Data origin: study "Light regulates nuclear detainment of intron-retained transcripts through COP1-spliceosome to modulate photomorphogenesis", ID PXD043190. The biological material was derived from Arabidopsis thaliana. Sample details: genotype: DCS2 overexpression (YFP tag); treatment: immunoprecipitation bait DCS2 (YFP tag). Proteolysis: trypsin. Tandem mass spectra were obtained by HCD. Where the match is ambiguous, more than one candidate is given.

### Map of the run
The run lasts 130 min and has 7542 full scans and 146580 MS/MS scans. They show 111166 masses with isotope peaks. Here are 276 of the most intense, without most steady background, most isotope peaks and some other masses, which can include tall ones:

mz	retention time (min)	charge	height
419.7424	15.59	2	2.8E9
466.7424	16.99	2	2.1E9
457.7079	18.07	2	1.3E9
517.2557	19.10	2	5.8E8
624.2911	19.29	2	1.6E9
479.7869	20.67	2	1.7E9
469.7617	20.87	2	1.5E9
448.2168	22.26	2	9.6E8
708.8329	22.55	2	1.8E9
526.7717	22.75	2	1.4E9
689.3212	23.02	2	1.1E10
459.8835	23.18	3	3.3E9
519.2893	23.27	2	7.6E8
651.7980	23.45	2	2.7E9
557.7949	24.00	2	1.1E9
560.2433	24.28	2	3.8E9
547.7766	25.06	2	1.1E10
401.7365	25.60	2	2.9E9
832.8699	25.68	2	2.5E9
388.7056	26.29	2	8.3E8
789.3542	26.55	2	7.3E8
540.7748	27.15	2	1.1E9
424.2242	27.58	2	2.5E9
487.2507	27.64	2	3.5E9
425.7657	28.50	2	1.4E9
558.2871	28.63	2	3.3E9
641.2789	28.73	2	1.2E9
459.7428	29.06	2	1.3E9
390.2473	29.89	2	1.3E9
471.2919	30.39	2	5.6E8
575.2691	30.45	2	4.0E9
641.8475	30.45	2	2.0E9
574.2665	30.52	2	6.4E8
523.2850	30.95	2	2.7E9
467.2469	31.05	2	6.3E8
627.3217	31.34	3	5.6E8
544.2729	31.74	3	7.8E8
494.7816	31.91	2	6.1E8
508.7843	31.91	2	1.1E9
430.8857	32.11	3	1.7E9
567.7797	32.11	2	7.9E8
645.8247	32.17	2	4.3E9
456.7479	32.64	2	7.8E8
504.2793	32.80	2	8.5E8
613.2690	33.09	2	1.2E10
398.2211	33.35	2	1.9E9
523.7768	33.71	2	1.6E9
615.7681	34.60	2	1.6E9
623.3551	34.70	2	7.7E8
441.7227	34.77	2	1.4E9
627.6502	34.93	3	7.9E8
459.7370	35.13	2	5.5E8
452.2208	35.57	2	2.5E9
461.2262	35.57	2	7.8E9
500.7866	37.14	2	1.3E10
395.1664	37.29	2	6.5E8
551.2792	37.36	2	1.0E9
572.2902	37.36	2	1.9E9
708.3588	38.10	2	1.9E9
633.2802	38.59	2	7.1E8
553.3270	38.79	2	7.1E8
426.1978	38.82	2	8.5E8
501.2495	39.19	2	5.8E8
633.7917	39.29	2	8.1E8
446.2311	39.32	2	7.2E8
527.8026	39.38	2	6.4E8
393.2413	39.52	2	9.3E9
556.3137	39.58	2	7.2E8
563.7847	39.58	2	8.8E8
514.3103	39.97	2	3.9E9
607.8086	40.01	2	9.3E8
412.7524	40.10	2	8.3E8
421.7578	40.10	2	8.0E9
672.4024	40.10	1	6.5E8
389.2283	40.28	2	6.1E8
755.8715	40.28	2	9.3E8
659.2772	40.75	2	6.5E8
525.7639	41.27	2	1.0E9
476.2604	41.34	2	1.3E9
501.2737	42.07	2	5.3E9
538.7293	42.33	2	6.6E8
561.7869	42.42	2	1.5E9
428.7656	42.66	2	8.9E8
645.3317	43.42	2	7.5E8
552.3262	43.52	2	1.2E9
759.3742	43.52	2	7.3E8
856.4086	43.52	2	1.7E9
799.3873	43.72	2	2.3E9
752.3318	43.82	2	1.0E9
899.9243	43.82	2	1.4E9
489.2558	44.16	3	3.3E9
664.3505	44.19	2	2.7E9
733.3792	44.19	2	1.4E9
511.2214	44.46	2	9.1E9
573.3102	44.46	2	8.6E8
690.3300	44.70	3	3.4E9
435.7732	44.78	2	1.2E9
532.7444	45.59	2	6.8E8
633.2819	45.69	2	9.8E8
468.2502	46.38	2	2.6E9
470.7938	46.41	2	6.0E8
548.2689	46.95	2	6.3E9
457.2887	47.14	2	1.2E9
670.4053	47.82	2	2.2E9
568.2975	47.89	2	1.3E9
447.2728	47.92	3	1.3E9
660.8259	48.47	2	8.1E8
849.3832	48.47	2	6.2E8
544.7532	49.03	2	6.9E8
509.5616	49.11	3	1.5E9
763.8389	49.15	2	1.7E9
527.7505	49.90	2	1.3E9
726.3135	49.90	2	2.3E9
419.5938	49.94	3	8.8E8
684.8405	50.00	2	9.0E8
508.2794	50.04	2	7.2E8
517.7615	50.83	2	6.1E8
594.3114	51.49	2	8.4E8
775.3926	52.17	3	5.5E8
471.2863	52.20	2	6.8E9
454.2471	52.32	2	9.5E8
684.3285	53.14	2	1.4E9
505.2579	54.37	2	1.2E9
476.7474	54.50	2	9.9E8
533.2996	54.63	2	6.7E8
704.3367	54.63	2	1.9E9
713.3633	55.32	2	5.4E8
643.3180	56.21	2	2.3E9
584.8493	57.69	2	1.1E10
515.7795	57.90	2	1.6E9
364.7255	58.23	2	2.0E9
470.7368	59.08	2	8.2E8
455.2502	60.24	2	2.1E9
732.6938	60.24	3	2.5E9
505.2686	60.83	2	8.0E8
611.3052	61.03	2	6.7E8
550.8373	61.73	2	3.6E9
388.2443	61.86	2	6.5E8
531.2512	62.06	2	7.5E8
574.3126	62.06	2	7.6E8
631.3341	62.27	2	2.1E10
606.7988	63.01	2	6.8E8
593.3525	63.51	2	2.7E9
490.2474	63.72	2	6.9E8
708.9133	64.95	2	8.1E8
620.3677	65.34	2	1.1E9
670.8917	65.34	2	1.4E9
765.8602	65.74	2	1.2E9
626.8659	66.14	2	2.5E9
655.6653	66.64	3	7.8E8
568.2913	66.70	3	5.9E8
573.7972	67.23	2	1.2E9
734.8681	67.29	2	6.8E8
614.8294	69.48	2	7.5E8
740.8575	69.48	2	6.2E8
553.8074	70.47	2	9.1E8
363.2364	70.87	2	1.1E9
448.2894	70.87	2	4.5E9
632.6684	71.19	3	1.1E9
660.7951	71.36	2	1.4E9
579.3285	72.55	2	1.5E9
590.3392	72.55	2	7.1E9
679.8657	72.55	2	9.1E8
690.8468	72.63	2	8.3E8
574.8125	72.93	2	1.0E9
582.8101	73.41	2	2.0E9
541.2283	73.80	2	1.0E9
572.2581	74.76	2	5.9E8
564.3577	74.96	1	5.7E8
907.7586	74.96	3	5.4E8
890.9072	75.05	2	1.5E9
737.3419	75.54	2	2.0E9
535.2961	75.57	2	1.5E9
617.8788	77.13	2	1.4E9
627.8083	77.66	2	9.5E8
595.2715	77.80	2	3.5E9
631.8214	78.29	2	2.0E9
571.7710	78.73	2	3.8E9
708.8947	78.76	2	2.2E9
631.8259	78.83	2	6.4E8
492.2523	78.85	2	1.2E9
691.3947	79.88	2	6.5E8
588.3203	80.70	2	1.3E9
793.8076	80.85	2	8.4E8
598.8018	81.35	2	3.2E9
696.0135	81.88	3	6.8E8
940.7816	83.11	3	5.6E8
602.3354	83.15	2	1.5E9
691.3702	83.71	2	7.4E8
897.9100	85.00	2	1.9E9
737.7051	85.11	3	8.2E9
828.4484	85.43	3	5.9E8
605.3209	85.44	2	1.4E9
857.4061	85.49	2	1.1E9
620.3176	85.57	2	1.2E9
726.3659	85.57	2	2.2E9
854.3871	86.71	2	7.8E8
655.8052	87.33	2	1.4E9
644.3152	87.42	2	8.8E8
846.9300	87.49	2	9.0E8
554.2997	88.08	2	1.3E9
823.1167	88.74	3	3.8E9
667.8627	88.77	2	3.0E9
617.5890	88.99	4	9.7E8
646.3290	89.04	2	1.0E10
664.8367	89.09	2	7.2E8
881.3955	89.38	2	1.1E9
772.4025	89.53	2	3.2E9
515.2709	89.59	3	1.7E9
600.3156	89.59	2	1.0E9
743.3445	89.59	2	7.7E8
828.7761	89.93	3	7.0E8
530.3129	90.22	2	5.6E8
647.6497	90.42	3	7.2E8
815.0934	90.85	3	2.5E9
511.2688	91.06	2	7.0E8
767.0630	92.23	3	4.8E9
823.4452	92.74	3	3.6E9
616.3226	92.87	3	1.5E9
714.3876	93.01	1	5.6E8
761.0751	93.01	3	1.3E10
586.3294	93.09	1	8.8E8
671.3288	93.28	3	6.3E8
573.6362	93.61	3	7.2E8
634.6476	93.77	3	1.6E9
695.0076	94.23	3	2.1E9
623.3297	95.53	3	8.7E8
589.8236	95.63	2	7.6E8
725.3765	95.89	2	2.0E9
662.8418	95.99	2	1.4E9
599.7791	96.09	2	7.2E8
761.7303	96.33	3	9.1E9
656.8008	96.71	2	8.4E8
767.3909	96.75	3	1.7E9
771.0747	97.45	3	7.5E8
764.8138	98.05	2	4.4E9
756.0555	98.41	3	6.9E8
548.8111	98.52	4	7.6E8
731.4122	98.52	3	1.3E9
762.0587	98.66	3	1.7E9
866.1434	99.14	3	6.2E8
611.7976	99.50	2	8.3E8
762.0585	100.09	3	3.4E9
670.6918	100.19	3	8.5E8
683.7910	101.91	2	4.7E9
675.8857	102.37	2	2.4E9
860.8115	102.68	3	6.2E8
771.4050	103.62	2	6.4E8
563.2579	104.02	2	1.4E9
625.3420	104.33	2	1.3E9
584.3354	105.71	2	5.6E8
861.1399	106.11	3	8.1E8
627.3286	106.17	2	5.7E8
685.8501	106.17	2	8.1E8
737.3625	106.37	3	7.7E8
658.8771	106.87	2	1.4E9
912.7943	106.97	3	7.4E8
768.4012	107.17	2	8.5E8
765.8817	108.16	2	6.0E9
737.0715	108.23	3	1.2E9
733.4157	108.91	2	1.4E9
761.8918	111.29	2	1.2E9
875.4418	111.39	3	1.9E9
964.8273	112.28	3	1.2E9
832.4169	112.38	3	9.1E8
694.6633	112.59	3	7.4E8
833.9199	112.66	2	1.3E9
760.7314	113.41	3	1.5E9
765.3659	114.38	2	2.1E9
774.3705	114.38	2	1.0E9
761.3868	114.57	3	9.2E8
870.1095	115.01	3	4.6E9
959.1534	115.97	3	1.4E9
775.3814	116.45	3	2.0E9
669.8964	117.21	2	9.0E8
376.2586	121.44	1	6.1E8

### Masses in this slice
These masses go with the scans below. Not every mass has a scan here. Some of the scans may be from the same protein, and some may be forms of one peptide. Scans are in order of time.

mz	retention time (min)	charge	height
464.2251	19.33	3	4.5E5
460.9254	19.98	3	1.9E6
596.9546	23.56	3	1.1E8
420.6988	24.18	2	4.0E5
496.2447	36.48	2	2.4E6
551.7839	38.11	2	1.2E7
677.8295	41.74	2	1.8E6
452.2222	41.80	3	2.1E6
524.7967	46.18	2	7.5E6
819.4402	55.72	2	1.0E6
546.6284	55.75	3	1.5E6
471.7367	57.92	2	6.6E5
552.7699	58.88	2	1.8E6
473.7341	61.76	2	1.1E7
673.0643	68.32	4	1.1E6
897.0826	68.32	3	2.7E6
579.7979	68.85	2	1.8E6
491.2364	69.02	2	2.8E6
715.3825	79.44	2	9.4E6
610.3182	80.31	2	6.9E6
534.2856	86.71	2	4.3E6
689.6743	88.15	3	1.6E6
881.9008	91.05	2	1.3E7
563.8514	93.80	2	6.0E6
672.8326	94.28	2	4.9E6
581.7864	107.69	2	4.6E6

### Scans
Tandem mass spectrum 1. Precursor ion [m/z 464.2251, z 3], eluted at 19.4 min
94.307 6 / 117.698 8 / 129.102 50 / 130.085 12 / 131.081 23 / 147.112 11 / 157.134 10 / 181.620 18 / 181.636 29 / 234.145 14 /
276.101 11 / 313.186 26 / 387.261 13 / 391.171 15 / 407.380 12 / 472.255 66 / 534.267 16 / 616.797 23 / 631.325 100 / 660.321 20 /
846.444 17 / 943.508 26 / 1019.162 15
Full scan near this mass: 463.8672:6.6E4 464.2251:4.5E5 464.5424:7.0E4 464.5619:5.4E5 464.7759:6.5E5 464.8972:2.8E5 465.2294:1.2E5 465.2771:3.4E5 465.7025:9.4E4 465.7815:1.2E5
Fragment matches: 534.267 is y4, 631.325 is y5, 846.444 is y7, 943.508 is y8, 472.255 is y8^2, 616.797 is y11^2, 660.321 is y12^2, 131.081 is a2, 313.186 is internal-PSK
Proposed peptide: ASSSDPSKPVMER
How sure: confident, 99%
Source protein: Uncharacterized protein (AXX17_At1g62740, A0A178WF68)

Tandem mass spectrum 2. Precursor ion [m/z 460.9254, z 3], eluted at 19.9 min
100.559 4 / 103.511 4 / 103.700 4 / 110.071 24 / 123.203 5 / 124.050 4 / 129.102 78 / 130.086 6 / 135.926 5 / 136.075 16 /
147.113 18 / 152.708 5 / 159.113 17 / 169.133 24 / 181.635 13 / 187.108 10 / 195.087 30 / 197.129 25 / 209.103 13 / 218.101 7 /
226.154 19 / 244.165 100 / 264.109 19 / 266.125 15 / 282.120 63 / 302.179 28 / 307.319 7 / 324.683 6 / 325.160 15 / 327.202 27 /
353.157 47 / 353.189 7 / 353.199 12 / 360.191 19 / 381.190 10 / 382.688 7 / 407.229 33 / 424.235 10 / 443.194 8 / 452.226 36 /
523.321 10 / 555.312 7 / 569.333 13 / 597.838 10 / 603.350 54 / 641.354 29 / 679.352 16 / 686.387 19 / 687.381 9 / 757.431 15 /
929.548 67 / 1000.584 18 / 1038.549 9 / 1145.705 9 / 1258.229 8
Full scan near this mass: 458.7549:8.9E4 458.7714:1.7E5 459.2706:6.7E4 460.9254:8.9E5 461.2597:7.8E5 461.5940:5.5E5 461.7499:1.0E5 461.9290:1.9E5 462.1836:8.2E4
Fragment matches: 147.113 is y1, 244.165 is y2, 407.229 is y3, 603.350 is y5, 302.179 is y5^2, 929.548 is y8, 1000.584 is y9, 597.838 is y11^2, 641.354 is y12^2, 187.108 is b2, 381.190 is b4, 452.226 is b5, 129.102 is y1-18, 130.086 is y1-17, 226.154 is y2-18, 159.113 is a2, 169.133 is internal-PV-28, 195.087 is internal-GH, 197.129 is internal-PV, 209.103 is internal-HA, 264.109 is internal-SGH-18, 266.125 is internal-GHA, 282.120 is internal-SGH, 327.202 is internal-PTK, 353.157 is internal-SGHA, 360.191 is internal-PVY, 523.321 is internal-PTKPV, 686.387 is internal-PTKPVY, 110.071 is Imm-H, 136.075 is Imm-Y
Proposed peptide: VSGHAPTKPVYPK
How sure: confident, 99%
Source protein: Protein ECERIFERUM 2 (CER2, Q39048)

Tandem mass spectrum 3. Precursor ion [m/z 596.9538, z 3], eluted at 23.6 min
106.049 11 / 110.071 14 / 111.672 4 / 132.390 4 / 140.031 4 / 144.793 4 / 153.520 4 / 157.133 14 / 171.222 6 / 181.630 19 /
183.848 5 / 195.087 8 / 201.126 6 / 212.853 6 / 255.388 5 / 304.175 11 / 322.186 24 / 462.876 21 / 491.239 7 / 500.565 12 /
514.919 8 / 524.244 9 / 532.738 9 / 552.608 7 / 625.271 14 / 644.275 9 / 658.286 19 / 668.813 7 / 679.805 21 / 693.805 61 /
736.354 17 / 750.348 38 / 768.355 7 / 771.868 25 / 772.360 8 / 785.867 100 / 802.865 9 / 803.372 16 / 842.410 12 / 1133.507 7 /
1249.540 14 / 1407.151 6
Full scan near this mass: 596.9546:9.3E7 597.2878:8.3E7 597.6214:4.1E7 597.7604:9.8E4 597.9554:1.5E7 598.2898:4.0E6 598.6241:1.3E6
Fragment matches: none
Proposed peptide: none found

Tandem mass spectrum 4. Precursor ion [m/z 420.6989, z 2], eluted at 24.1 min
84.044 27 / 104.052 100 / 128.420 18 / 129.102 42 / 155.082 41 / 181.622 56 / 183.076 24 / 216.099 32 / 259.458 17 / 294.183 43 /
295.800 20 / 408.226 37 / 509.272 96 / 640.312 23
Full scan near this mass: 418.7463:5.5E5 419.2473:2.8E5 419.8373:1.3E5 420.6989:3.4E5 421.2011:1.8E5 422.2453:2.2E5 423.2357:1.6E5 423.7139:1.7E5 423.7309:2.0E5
Fragment matches: 294.183 is y2, 408.226 is y3, 509.272 is y4, 640.312 is y5, 129.102 is y1-18, 183.076 is b2-18, 216.099 is internal-TN, 84.044 is Imm-E-18, 104.052 is Imm-M
Proposed peptide: EAMTNFK
How sure: confident, 99%
Source protein: Cytochrome P450 71B6 (CYP71B6, O65787)

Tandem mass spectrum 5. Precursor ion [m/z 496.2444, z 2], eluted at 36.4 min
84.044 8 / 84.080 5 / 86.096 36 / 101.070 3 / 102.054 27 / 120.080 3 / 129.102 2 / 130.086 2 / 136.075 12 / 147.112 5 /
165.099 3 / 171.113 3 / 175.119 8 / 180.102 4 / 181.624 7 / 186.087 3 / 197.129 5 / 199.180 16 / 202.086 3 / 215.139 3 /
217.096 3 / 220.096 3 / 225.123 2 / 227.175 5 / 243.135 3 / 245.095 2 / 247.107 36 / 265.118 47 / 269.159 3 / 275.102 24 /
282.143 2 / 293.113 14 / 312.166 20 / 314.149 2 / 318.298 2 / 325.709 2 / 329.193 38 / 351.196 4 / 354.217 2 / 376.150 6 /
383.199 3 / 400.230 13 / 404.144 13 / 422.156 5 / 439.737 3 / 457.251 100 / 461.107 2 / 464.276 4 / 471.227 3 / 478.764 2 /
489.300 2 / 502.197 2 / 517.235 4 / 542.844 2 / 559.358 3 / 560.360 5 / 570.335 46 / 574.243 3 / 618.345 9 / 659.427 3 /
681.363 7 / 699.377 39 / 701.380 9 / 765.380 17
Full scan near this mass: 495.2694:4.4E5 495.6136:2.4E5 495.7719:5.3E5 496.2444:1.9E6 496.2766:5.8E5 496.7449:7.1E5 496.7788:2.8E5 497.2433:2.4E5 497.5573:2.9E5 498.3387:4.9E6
Fragment matches: 175.119 is y1, 329.193 is y3, 400.230 is y4, 457.251 is y5, 570.335 is y6, 699.377 is y7, 293.113 is b2, 422.156 is b3, 312.166 is y3-17, 383.199 is y4-17, 681.363 is y7-18, 275.102 is b2-18, 404.144 is b3-18, 102.054 is a1, 265.118 is a2, 171.113 is internal-LG, 215.139 is internal-EL-28, 225.123 is internal-EL-18, 243.135 is internal-EL, 84.044 is Imm-E-18, 86.096 is Imm-L/I, 136.075 is Imm-Y
Proposed peptide: EYELGAPGR
How sure: confident, 99%
Source protein: Beta-galactosidase 1 (BGAL1, Q9SCW1)

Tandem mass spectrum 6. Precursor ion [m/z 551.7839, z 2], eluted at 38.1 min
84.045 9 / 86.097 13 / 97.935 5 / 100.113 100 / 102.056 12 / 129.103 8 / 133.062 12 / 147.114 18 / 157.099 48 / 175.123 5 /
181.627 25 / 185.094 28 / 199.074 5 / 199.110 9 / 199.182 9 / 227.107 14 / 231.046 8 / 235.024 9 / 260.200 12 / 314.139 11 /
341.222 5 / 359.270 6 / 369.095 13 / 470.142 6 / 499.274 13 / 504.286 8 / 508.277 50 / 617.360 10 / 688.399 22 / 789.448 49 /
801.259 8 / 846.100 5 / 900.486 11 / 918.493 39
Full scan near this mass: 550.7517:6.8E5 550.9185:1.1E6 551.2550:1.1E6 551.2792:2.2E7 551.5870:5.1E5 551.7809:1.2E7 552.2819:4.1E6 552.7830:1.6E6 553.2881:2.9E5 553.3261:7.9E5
Fragment matches: 147.114 is y1, 260.200 is y2, 359.270 is y3, 617.360 is y5, 688.399 is y6, 789.448 is y7, 918.493 is y8, 508.277 is y9^2, 185.094 is b2, 314.139 is b3, 129.103 is y1-18, 900.486 is y8-18, 499.274 is y9-18^2, 157.099 is a2, 199.110 is internal-PE-28, 227.107 is internal-PE, 84.045 is Imm-E-18, 86.097 is Imm-L/I, 102.056 is Imm-E
Proposed peptide: SPETAEEVLK
How sure: confident, 99%
Source protein: Cytochrome P450 71B6 (CYP71B6, O65787)

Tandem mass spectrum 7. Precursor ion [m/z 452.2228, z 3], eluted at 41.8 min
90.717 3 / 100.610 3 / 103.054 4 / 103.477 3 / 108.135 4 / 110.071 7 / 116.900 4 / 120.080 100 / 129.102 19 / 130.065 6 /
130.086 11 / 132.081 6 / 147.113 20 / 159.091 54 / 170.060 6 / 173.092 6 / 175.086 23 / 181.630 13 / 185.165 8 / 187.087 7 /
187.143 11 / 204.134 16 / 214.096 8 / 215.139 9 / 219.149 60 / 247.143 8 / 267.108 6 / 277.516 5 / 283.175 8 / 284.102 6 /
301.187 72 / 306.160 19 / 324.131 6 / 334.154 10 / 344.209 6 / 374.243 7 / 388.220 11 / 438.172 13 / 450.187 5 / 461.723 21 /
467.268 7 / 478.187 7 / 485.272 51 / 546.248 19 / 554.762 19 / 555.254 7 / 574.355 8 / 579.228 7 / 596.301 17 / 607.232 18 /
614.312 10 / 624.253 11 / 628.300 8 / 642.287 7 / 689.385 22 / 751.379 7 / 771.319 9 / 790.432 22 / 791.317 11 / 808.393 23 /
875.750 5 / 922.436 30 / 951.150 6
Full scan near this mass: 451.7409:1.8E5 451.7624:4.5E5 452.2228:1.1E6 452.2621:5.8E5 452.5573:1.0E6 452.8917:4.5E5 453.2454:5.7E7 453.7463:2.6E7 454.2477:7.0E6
Fragment matches: 147.113 is y1, 204.134 is y2, 301.187 is y3, 388.220 is y4, 485.272 is y5, 614.312 is y6, 751.379 is y7, 808.393 is y8, 922.436 is y9, 461.723 is y9^2, 554.762 is y10^2, 628.300 is y11^2, 247.143 is b2, 129.102 is y1-18, 130.086 is y1-17, 283.175 is y3-18, 596.301 is y6-18, 546.248 is y10-17^2, 219.149 is a2, 267.108 is internal-HE, 306.160 is internal-FW-28, 324.131 is internal-GHE, 334.154 is internal-FW, 438.172 is internal-NGHE, 110.071 is Imm-H, 120.080 is Imm-F, 159.091 is Imm-W
Proposed peptide: VFWNGHEPSPGK
How sure: confident, 99%
Source protein: Beta-galactosidase 1 (BGAL1, Q9SCW1) (or a close relative)

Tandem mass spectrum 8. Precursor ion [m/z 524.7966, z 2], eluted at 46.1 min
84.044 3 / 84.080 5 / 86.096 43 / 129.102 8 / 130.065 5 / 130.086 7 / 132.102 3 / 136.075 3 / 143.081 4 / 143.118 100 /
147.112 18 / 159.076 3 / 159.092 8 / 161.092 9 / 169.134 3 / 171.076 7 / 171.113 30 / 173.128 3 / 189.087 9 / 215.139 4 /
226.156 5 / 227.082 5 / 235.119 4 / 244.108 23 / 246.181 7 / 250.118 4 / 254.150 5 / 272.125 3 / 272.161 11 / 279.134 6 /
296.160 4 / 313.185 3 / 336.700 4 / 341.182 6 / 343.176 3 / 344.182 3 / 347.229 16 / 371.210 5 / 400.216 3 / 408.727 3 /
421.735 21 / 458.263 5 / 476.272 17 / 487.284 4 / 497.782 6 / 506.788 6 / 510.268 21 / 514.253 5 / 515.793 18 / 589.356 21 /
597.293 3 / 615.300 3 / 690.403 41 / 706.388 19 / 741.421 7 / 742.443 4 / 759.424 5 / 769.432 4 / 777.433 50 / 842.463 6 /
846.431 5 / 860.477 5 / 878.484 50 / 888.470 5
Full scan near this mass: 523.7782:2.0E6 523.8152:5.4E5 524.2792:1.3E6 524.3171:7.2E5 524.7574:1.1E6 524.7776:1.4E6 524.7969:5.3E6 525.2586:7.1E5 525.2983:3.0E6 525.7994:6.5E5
Fragment matches: 147.112 is y1, 246.181 is y2, 347.229 is y3, 476.272 is y4, 589.356 is y5, 690.403 is y6, 777.433 is y7, 878.484 is y8, 171.113 is b2, 272.161 is b3, 129.102 is y1-18, 130.086 is y1-17, 458.263 is y4-18, 336.700 is y6-18^2, 759.424 is y7-18, 860.477 is y8-18, 487.284 is y9-18^2, 254.150 is b3-18, 341.182 is b4-18, 143.118 is a2, 515.793 is p-18^2, 161.092 is internal-TS-28, 171.076 is internal-TS-18, 189.087 is internal-TS, 215.139 is internal-LT, 344.182 is internal-TIE, 84.044 is Imm-E-18, 84.080 is Imm-K-17, 86.096 is Imm-L/I
Proposed peptide: GLTSTIETVK
How sure: confident, 99%
Source protein: Cinnamyl alcohol dehydrogenase 4 (CAD4, P48523)

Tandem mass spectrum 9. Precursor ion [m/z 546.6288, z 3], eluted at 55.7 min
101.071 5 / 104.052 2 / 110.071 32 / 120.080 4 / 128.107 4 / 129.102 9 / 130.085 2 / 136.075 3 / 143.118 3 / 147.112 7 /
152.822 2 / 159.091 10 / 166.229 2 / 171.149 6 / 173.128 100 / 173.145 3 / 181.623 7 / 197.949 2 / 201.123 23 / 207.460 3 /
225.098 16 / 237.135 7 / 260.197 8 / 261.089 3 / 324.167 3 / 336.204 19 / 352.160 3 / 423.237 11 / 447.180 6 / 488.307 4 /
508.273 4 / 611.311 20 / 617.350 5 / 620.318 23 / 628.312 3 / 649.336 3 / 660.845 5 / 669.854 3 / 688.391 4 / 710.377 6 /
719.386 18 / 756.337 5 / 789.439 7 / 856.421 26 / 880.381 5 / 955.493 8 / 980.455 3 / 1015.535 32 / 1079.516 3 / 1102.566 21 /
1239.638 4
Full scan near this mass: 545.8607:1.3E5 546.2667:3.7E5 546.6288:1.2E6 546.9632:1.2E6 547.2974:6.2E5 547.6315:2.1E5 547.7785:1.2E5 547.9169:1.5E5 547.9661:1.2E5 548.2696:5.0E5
Relative to scan 6, this peptide measures about 535.31 Da heavier. The peaks in common include scan 6's y1, y2, y5, y6, y7 and y9^2.
Fragment matches: 147.112 is y1, 260.197 is y2, 488.307 is y4, 617.350 is y5, 688.391 is y6, 789.439 is y7, 1015.535 is y9, 508.273 is y9^2, 1102.566 is y10, 1239.638 is y11, 620.318 is y11^2, 669.854 is y12^2, 719.386 is y13^2, 201.123 is b2, 129.102 is y1-18, 130.085 is y1-17, 611.311 is y11-18^2, 660.845 is y12-18^2, 710.377 is y13-18^2, 173.128 is a2, 225.098 is internal-HS, 237.135 is internal-VH, 324.167 is internal-VHS, 336.204 is internal-VVH, 423.237 is internal-VVHS, 110.071 is Imm-H
Proposed peptide: TVVVHSPETAEEVLK
How sure: confident, 99%
Source protein: Cytochrome P450 71B6 (CYP71B6, O65787)

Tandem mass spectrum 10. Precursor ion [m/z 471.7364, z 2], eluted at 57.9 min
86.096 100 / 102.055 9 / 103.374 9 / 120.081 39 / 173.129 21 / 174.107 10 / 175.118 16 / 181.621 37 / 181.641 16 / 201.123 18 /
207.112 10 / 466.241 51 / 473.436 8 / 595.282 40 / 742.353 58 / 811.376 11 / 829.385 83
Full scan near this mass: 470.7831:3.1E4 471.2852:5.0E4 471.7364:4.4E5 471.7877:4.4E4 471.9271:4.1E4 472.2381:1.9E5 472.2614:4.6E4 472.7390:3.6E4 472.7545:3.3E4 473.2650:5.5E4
Fragment matches: 175.118 is y1, 466.241 is y4, 595.282 is y5, 742.353 is y6, 829.385 is y7, 201.123 is b2, 811.376 is y7-18, 173.129 is a2, 86.096 is Imm-L/I, 102.055 is Imm-E, 120.081 is Imm-F
Proposed peptide: ISFEGSFR
How sure: confident, 99%
Source protein: hypothetical protein (AT9943_LOCUS19176, A0A7G2FEQ1)

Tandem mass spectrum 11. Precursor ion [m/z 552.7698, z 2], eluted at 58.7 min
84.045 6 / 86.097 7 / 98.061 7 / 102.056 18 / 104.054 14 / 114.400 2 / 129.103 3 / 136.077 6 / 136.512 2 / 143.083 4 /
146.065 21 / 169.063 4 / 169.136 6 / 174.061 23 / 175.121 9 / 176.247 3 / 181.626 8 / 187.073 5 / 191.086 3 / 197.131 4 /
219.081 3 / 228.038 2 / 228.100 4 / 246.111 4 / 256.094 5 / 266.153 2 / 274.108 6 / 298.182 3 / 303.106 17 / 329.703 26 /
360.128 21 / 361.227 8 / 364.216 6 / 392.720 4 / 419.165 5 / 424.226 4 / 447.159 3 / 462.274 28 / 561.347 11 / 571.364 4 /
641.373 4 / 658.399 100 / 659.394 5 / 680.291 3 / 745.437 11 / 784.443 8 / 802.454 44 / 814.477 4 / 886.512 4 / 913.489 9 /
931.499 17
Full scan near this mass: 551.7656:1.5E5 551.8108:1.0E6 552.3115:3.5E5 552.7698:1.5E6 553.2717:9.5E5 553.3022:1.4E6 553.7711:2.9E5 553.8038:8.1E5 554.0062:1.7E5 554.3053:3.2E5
Fragment matches: 175.121 is y1, 361.227 is y3, 462.274 is y4, 561.347 is y5, 658.399 is y6, 329.703 is y6^2, 745.437 is y7, 802.454 is y8, 931.499 is y9, 174.061 is b1, 303.106 is b2, 360.128 is b3, 447.159 is b4, 641.373 is y6-17, 364.216 is y7-18^2, 784.443 is y8-18, 913.489 is y9-18, 146.065 is a1, 419.165 is a4, 169.063 is internal-EG-18, 169.136 is internal-PV-28, 187.073 is internal-EG, 197.131 is internal-PV, 256.094 is internal-EGS-18, 274.108 is internal-EGS, 298.182 is internal-PVT, 84.045 is Imm-E-18, 102.056 is Imm-E, 104.054 is Imm-M
Proposed peptide: [+42.0106]-MEGSPVTSVR
How sure: confident, 99%
Source protein: Protein ECERIFERUM 2 (CER2, Q39048)

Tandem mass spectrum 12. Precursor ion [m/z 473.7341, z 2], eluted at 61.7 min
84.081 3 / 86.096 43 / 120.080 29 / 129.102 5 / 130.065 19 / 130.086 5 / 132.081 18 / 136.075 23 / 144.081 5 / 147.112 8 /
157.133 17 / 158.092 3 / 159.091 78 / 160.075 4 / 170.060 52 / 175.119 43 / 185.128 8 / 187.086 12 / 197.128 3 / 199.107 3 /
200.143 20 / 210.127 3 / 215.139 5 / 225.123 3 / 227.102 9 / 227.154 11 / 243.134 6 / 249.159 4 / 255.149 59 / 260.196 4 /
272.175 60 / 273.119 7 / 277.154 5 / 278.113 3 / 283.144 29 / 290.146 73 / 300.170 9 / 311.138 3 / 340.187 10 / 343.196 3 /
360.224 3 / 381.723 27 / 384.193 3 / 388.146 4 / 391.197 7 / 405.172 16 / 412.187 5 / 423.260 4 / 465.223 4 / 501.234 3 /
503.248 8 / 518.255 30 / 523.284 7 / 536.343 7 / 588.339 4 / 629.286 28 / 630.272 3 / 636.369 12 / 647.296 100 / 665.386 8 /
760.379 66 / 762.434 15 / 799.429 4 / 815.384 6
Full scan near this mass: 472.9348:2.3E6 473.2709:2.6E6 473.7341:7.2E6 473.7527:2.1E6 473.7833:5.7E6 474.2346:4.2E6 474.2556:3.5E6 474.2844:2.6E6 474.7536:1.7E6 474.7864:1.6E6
Fragment matches: 175.119 is y1, 290.146 is y2, 405.172 is y3, 518.255 is y4, 647.296 is y5, 760.379 is y6, 300.170 is b2, 158.092 is y1-17, 273.119 is y2-17, 388.146 is y3-17, 501.234 is y4-17, 629.286 is y5-18, 630.272 is y5-17, 272.175 is a2, 465.223 is p-17^2, 215.139 is internal-LE-28, 225.123 is internal-LE-18, 243.134 is internal-LE, 86.096 is Imm-L/I, 159.091 is Imm-W
Proposed peptide: WLELDDR
How sure: confident, 99%
Source protein: Protein ECERIFERUM 2 (CER2, Q39048)

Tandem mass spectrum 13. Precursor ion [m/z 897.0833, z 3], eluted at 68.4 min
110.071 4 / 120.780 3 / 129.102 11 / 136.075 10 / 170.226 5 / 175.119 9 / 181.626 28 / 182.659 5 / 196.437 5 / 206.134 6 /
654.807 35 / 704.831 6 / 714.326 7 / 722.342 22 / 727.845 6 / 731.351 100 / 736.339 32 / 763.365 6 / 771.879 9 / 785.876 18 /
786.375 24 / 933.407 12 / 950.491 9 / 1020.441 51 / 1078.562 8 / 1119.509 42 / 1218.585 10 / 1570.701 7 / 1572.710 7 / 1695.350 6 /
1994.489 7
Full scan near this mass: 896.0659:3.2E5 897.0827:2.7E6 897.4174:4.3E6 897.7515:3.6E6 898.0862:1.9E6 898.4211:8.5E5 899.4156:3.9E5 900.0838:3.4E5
Fragment matches: 175.119 is y1, 731.351 is y6, 933.407 is y8, 1020.441 is y9, 1119.509 is y10, 1218.585 is y11, 950.491 is b8, 1078.562 is b10, 654.807 is b12^2, 736.339 is b13^2, 785.876 is b14^2, 714.326 is y6-17, 110.071 is Imm-H, 136.075 is Imm-Y, 786.375 is b14^2 isotope
Proposed peptide: KEEAIEHLGADDYVVSSDPAEMQR
How sure: probable, 90%
Source protein: Cinnamyl alcohol dehydrogenase 4 (CAD4, P48523)

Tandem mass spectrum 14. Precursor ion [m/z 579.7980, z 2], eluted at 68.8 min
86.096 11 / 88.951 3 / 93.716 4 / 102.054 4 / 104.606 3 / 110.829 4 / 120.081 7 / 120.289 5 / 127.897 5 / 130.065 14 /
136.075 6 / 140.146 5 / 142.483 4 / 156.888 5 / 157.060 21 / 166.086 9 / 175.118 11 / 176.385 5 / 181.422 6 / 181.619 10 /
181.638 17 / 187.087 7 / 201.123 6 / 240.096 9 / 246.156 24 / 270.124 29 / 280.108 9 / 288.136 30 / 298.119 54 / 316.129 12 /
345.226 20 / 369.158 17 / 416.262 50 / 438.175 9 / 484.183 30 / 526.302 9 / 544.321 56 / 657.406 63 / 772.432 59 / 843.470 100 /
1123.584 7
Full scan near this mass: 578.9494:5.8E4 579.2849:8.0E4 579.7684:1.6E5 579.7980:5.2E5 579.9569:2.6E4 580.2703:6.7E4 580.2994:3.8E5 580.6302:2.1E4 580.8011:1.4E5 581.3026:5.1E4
Fragment matches: 175.118 is y1, 246.156 is y2, 345.226 is y3, 416.262 is y4, 544.321 is y5, 657.406 is y6, 772.432 is y7, 843.470 is y8, 316.129 is b2, 298.119 is b2-18, 369.158 is b3-18, 484.183 is b4-18, 102.054 is a1, 288.136 is a2, 86.096 is Imm-L/I
Proposed peptide: EWADLQAVAR
How sure: confident, 99%
Source protein: Probable pectin methyltransferase QUA3 (QUA3, Q93W95)

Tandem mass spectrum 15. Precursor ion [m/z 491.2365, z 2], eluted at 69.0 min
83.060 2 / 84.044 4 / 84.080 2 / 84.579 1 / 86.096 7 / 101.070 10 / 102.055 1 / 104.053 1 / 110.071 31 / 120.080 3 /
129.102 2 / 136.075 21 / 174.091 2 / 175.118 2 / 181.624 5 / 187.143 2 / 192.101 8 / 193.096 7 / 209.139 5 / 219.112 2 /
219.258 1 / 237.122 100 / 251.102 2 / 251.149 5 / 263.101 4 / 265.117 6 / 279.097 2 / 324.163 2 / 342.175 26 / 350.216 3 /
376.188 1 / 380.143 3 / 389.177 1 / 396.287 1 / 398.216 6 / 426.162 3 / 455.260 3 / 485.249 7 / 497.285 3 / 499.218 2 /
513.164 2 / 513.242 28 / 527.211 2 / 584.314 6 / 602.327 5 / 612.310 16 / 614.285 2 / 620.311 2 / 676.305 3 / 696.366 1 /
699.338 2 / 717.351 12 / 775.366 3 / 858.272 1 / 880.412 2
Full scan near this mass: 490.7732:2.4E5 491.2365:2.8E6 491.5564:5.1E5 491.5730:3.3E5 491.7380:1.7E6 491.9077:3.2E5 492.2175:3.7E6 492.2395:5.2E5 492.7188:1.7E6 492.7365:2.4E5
Fragment matches: 342.175 is y3, 455.260 is y4, 602.327 is y5, 717.351 is y6, 880.412 is y7, 265.117 is b2, 380.143 is b3, 527.211 is b4, 389.177 is b6^2, 324.163 is y3-18, 584.314 is y5-18, 699.338 is y6-18, 237.122 is a2, 499.218 is a4, 251.102 is internal-YD-28, 251.149 is internal-IH, 263.101 is internal-DF, 279.097 is internal-YD, 350.216 is internal-IHV, 398.216 is internal-FIH, 426.162 is internal-YDF, 497.285 is internal-FIHV, 513.242 is internal-DFIH, 86.096 is Imm-L/I, 110.071 is Imm-H, 120.080 is Imm-F, 136.075 is Imm-Y
Proposed peptide: TYDFIHVS
How sure: confident, 99%
Source protein: Probable pectin methyltransferase QUA3 (QUA3, Q93W95)

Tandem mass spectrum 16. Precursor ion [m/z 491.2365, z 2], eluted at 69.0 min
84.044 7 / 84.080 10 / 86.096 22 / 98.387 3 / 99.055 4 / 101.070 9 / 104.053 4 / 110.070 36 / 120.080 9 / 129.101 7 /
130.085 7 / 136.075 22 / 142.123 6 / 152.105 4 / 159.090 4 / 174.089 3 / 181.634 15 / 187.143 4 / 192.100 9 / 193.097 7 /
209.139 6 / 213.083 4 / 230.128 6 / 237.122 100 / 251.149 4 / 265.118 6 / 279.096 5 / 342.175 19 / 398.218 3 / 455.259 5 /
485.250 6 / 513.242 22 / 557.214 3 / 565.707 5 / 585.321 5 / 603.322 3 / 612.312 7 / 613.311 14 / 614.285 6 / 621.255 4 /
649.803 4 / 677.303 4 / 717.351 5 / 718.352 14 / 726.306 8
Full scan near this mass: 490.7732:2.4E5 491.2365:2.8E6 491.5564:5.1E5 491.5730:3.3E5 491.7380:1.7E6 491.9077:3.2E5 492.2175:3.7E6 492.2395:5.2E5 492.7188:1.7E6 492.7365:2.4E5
Same neutral mass and time as scan 15, whose b2, y3, y4 and y6 recur. So it is probably the same peptide, though this scan can't settle it alone.
Fragment matches: none
Proposed peptide: unknown

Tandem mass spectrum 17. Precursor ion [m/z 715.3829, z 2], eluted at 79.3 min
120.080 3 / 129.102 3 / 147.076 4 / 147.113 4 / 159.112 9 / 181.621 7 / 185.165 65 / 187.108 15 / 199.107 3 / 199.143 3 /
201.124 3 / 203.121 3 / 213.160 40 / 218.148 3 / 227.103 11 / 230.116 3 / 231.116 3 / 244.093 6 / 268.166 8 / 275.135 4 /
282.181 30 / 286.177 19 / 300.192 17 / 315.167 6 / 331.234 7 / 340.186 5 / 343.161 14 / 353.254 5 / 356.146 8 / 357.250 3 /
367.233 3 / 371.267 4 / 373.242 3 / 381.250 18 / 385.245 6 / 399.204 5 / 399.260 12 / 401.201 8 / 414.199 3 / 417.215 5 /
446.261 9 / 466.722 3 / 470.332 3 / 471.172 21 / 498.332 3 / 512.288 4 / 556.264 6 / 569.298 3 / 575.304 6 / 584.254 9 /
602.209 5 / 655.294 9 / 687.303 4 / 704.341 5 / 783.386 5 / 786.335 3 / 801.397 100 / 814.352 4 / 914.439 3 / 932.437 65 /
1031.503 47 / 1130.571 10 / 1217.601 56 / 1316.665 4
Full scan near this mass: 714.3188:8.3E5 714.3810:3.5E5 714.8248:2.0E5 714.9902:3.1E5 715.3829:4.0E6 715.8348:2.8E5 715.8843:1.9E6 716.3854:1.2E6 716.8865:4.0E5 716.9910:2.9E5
Fragment matches: 147.113 is y1, 218.148 is y2, 331.234 is y3, 446.261 is y4, 575.304 is y5, 704.341 is y6, 801.397 is y7, 401.201 is y7^2, 932.437 is y8, 466.722 is y8^2, 1031.503 is y9, 1130.571 is y10, 1217.601 is y11, 1316.665 is y12, 213.160 is b2, 300.192 is b3, 399.260 is b4, 498.332 is b5, 129.102 is y1-18, 201.124 is y2-17, 783.386 is y7-18, 914.439 is y8-18, 282.181 is b3-18, 381.250 is b4-18, 185.165 is a2, 371.267 is a4, 470.332 is a5, 159.112 is internal-VS-28, 187.108 is internal-VS, 199.107 is internal-PE-28, 199.143 is internal-VV, 203.121 is internal-VM-28, 227.103 is internal-PE, 231.116 is internal-VM, 268.166 is internal-VSV-18, 286.177 is internal-VSV, 356.146 is internal-PEE, 385.245 is internal-VSVV, 417.215 is internal-SVVM, 471.172 is internal-PEED, 584.254 is internal-PEEDL, 655.294 is internal-PEEDLA
Proposed peptide: IVSVVMPEEDLAK
How sure: confident, 99%
Source protein: Protein ECERIFERUM 2 (CER2, Q39048)

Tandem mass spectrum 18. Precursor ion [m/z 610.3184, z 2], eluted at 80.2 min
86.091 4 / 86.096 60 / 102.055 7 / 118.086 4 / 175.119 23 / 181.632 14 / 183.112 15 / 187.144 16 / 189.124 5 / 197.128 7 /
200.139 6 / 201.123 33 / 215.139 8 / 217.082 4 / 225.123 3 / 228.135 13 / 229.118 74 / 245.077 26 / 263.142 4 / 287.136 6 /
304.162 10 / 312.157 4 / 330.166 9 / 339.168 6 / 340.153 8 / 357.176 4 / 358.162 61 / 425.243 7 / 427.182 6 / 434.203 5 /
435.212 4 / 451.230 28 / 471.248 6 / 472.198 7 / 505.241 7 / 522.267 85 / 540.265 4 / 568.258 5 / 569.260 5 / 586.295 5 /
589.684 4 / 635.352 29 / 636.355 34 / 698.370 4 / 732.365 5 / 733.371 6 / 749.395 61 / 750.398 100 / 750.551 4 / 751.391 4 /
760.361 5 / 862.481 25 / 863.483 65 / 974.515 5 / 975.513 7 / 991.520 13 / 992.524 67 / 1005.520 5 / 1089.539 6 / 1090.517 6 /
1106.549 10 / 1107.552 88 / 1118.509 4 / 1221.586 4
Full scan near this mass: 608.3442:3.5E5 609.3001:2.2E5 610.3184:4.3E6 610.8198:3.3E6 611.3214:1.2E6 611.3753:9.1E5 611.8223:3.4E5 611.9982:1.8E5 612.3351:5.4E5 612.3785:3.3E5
Fragment matches: 175.119 is y1, 304.162 is y2, 451.230 is y3, 522.267 is y4, 635.352 is y5, 749.395 is y6, 862.481 is y7, 991.520 is y8, 1106.549 is y9, 229.118 is b2, 358.162 is b3, 471.248 is b4, 698.370 is b6, 287.136 is y2-17, 434.203 is y3-17, 505.241 is y4-17, 732.365 is y6-17, 340.153 is b3-18, 568.258 is b5-17, 201.123 is a2, 330.166 is a3, 200.139 is internal-LN-28, 217.082 is internal-DE-28, 228.135 is internal-LN, 245.077 is internal-DE, 339.168 is internal-ELN-18, 357.176 is internal-ELN, 86.096 is Imm-L/I, 102.055 is Imm-E
Proposed peptide: IDELNIAFER
How sure: confident, 99%
Source protein: Cinnamyl alcohol dehydrogenase 4 (CAD4, P48523)

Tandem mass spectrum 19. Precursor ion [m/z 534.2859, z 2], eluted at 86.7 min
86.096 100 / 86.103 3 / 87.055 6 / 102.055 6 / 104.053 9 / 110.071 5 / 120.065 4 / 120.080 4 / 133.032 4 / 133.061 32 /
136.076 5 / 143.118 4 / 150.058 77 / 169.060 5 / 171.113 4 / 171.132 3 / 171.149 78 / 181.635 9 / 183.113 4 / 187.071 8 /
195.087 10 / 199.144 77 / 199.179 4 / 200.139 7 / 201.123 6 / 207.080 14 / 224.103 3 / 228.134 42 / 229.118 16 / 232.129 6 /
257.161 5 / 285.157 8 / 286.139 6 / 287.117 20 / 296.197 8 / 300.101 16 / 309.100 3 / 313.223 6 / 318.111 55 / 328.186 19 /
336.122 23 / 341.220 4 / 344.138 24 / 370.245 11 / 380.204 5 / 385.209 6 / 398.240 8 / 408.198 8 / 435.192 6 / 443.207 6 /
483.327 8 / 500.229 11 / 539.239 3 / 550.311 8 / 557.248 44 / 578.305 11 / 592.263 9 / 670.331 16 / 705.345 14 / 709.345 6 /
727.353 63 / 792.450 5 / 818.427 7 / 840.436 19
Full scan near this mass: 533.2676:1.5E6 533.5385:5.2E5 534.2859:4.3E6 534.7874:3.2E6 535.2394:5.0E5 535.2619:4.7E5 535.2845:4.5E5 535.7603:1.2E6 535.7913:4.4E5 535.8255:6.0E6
Fragment matches: 150.058 is y1, 287.117 is y2, 344.138 is y3, 443.207 is y4, 500.229 is y5, 557.248 is y6, 670.331 is y7, 727.353 is y8, 840.436 is y9, 228.134 is b3, 341.220 is b4, 398.240 is b5, 87.055 is a2, 200.139 is a3, 313.223 is a4, 370.245 is a5, 143.118 is internal-GI-28, 171.113 is internal-GI, 195.087 is internal-GH, 285.157 is internal-GLGG, 86.096 is Imm-L/I, 104.053 is Imm-M, 110.071 is Imm-H
Proposed peptide: GGILGLGGVGHM
How sure: confident, 99%
Source protein: Cinnamyl alcohol dehydrogenase 4 (CAD4, P48523) (or a close relative)

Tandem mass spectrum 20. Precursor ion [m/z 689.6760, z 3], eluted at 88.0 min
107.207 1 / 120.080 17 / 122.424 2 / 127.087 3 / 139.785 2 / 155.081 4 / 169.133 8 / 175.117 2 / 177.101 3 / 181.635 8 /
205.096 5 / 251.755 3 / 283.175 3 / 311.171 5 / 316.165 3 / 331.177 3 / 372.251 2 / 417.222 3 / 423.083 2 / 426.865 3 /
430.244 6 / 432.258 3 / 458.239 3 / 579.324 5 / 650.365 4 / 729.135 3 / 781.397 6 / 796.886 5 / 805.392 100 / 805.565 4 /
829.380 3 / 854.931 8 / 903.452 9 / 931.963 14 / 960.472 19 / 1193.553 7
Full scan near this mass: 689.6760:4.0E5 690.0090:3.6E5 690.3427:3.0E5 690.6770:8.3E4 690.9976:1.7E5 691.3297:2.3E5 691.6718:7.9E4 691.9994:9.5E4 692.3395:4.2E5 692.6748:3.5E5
Fragment matches: 175.117 is y1, 432.258 is y4, 579.324 is y5, 650.365 is y6, 781.397 is y7, 1193.553 is y11, 805.392 is y14^2, 854.931 is y15^2, 903.452 is y16^2, 931.963 is y17^2, 960.472 is y18^2, 205.096 is b2, 458.239 is b5, 796.886 is y14-17^2, 177.101 is a2, 430.244 is a5, 127.087 is internal-GP-28, 155.081 is internal-GP, 311.171 is internal-GGPV, 417.222 is internal-PYR, 120.080 is Imm-F
Proposed peptide: FGGPVPYRPAEDMAFSVAR
How sure: confident, 99%
Source protein: Beta-galactosidase 1 (BGAL1, Q9SCW1)

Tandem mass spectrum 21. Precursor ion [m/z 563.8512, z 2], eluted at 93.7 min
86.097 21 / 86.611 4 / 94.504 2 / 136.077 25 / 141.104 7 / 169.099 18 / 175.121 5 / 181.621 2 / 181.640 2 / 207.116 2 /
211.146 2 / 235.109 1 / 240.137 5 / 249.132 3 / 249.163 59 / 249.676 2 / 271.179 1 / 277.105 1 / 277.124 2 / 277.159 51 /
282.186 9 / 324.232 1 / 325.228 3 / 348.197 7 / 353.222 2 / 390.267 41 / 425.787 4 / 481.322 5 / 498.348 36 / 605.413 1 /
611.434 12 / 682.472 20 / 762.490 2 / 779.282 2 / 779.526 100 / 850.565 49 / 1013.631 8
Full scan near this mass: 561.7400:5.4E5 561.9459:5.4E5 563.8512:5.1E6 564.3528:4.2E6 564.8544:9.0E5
Fragment matches: 175.121 is y1, 498.348 is y4, 611.434 is y5, 682.472 is y6, 779.526 is y7, 390.267 is y7^2, 850.565 is y8, 425.787 is y8^2, 1013.631 is y9, 277.159 is b2, 348.197 is b3, 271.179 is y2-17, 481.322 is y4-17, 249.163 is a2, 141.104 is internal-AP-28, 169.099 is internal-AP, 207.116 is internal-YA-28, 211.146 is internal-LP, 235.109 is internal-YA, 240.137 is internal-APA, 282.186 is internal-PAL, 324.232 is internal-LPL, 353.222 is internal-APAL, 605.413 is internal-PALPLI, 86.097 is Imm-L/I, 136.077 is Imm-Y
Proposed peptide: IYAPALPLIR
How sure: confident, 99%
Source protein: Uncharacterized protein (AXX17_At1g62740, A0A178WF68)

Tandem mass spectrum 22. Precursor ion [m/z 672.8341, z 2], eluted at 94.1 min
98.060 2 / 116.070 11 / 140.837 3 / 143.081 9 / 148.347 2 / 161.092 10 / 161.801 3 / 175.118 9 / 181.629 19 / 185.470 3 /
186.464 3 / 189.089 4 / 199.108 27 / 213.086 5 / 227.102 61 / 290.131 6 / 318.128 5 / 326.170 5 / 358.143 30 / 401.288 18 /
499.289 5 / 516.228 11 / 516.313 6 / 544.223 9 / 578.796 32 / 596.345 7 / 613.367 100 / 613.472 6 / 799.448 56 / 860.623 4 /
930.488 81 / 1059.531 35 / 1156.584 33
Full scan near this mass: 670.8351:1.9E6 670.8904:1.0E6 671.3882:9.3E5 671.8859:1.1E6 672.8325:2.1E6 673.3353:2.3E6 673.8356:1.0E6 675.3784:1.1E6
Fragment matches: 175.118 is y1, 401.288 is y3, 516.313 is y4, 613.367 is y5, 799.448 is y6, 930.488 is y7, 1059.531 is y8, 1156.584 is y9, 578.796 is y9^2, 189.089 is b2, 499.289 is y4-17, 596.345 is y5-17, 161.092 is a2, 199.108 is internal-TP, 213.086 is internal-PD, 227.102 is internal-PE, 290.131 is internal-MW-28, 318.128 is internal-MW, 326.170 is internal-PDL, 358.143 is internal-PEM, 544.223 is internal-PEMW
Proposed peptide: STPEMWPDLIR
How sure: confident, 99%
Source protein: Beta-galactosidase 1 (BGAL1, Q9SCW1)

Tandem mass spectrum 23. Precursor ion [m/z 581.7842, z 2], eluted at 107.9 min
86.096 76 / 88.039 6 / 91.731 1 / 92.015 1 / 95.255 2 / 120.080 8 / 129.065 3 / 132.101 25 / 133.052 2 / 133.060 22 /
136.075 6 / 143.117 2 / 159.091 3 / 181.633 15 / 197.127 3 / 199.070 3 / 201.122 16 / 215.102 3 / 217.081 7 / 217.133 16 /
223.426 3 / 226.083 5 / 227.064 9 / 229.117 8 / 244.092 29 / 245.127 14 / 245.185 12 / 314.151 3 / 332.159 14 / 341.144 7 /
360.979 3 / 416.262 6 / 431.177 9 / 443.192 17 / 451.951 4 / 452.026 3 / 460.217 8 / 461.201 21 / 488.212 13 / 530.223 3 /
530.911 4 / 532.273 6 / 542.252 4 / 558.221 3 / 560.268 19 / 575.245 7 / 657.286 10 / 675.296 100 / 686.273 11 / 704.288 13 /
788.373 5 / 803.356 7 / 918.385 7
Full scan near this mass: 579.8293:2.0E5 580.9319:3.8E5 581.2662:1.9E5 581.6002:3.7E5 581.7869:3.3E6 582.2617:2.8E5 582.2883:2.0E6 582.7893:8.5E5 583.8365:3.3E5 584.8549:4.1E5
Fragment matches: 132.101 is y1, 245.185 is y2, 244.092 is b2, 341.144 is b3, 488.212 is b4, 575.245 is b5, 704.288 is b6, 803.356 is b7, 918.385 is b8, 226.083 is b2-18, 227.064 is b2-17, 558.221 is b5-17, 686.273 is b6-18, 88.039 is a1, 460.217 is a4, 314.151 is internal-PFS-18, 332.159 is internal-PFS, 431.177 is internal-SEVD, 461.201 is internal-PFSE, 560.268 is internal-PFSEV, 675.296 is internal-PFSEVD, 86.096 is Imm-L/I, 120.080 is Imm-F
Proposed peptide: DQPFSEVDIL
How sure: confident, 99%
Source protein: Protein ECERIFERUM 2 (CER2, Q39048)

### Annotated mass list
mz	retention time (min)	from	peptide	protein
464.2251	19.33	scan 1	ASSSDPSKPVMER	Uncharacterized protein (A0A178WF68)
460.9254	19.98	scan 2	VSGHAPTKPVYPK	CER2
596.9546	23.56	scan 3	unknown	-
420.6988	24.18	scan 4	EAMTNFK	CYP71B6
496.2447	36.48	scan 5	EYELGAPGR	BGAL1
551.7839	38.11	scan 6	SPETAEEVLK	CYP71B6
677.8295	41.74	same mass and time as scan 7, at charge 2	VFWNGHEPSPGK	BGAL1 (or a close relative)
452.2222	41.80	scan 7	VFWNGHEPSPGK	BGAL1 (or a close relative)
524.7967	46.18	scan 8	GLTSTIETVK	CAD4
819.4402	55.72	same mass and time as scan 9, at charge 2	TVVVHSPETAEEVLK	CYP71B6
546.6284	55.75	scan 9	TVVVHSPETAEEVLK	CYP71B6
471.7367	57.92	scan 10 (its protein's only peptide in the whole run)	ISFEGSFR	hypothetical protein (A0A7G2FEQ1) (rests on one peptide)
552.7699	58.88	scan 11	[+42.0106]-MEGSPVTSVR	CER2
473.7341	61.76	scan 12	WLELDDR	CER2
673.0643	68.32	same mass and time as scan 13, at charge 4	KEEAIEHLGADDYVVSSDPAEMQR	CAD4
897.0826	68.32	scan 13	KEEAIEHLGADDYVVSSDPAEMQR	CAD4
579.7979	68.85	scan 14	EWADLQAVAR	QUA3
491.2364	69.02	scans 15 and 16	TYDFIHVS	QUA3
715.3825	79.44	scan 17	IVSVVMPEEDLAK	CER2
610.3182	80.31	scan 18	IDELNIAFER	CAD4
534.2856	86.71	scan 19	GGILGLGGVGHM	CAD4 (or a close relative)
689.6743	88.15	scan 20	FGGPVPYRPAEDMAFSVAR	BGAL1
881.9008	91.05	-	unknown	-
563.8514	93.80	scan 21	IYAPALPLIR	Uncharacterized protein (A0A178WF68)
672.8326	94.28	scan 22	STPEMWPDLIR	BGAL1
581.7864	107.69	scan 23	DQPFSEVDIL	CER2

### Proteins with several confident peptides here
- Scans 1 and 21: 2 peptides of Uncharacterized protein (AXX17_At1g62740, A0A178WF68). These scans cover residues 2-14 and 28-37 of its 101 residues.
- Scans 2, 11, 12, 17 and 23: 5 peptides of Protein ECERIFERUM 2 (CER2, Q39048). These scans cover residues 1-10, 117-123, 185-197, 255-264 and 399-411 of its 421 residues.
- Scans 4, 6 and 9: 3 peptides of Cytochrome P450 71B6 (CYP71B6, O65787). These scans cover residues 80-94 and 379-385 of its 503 residues.
- Scans 5, 7, 20 and 22: 4 peptides of Beta-galactosidase 1 (BGAL1, Q9SCW1). These scans cover residues 60-70, 84-95, 195-203 and 268-286 of its 847 residues. 1 of the peptides could also come from a close relative.
- Scans 8, 13, 18 and 19: 4 peptides of Cinnamyl alcohol dehydrogenase 4 (CAD4, P48523). These scans cover residues 185-196, 218-241 and 318-337 of its 365 residues. 1 of the peptides could also come from a close relative.
- Scans 14 and 15: 2 peptides of Probable pectin methyltransferase QUA3 (QUA3, Q93W95). These scans cover residues 315-324 and 505-512 of its 600 residues.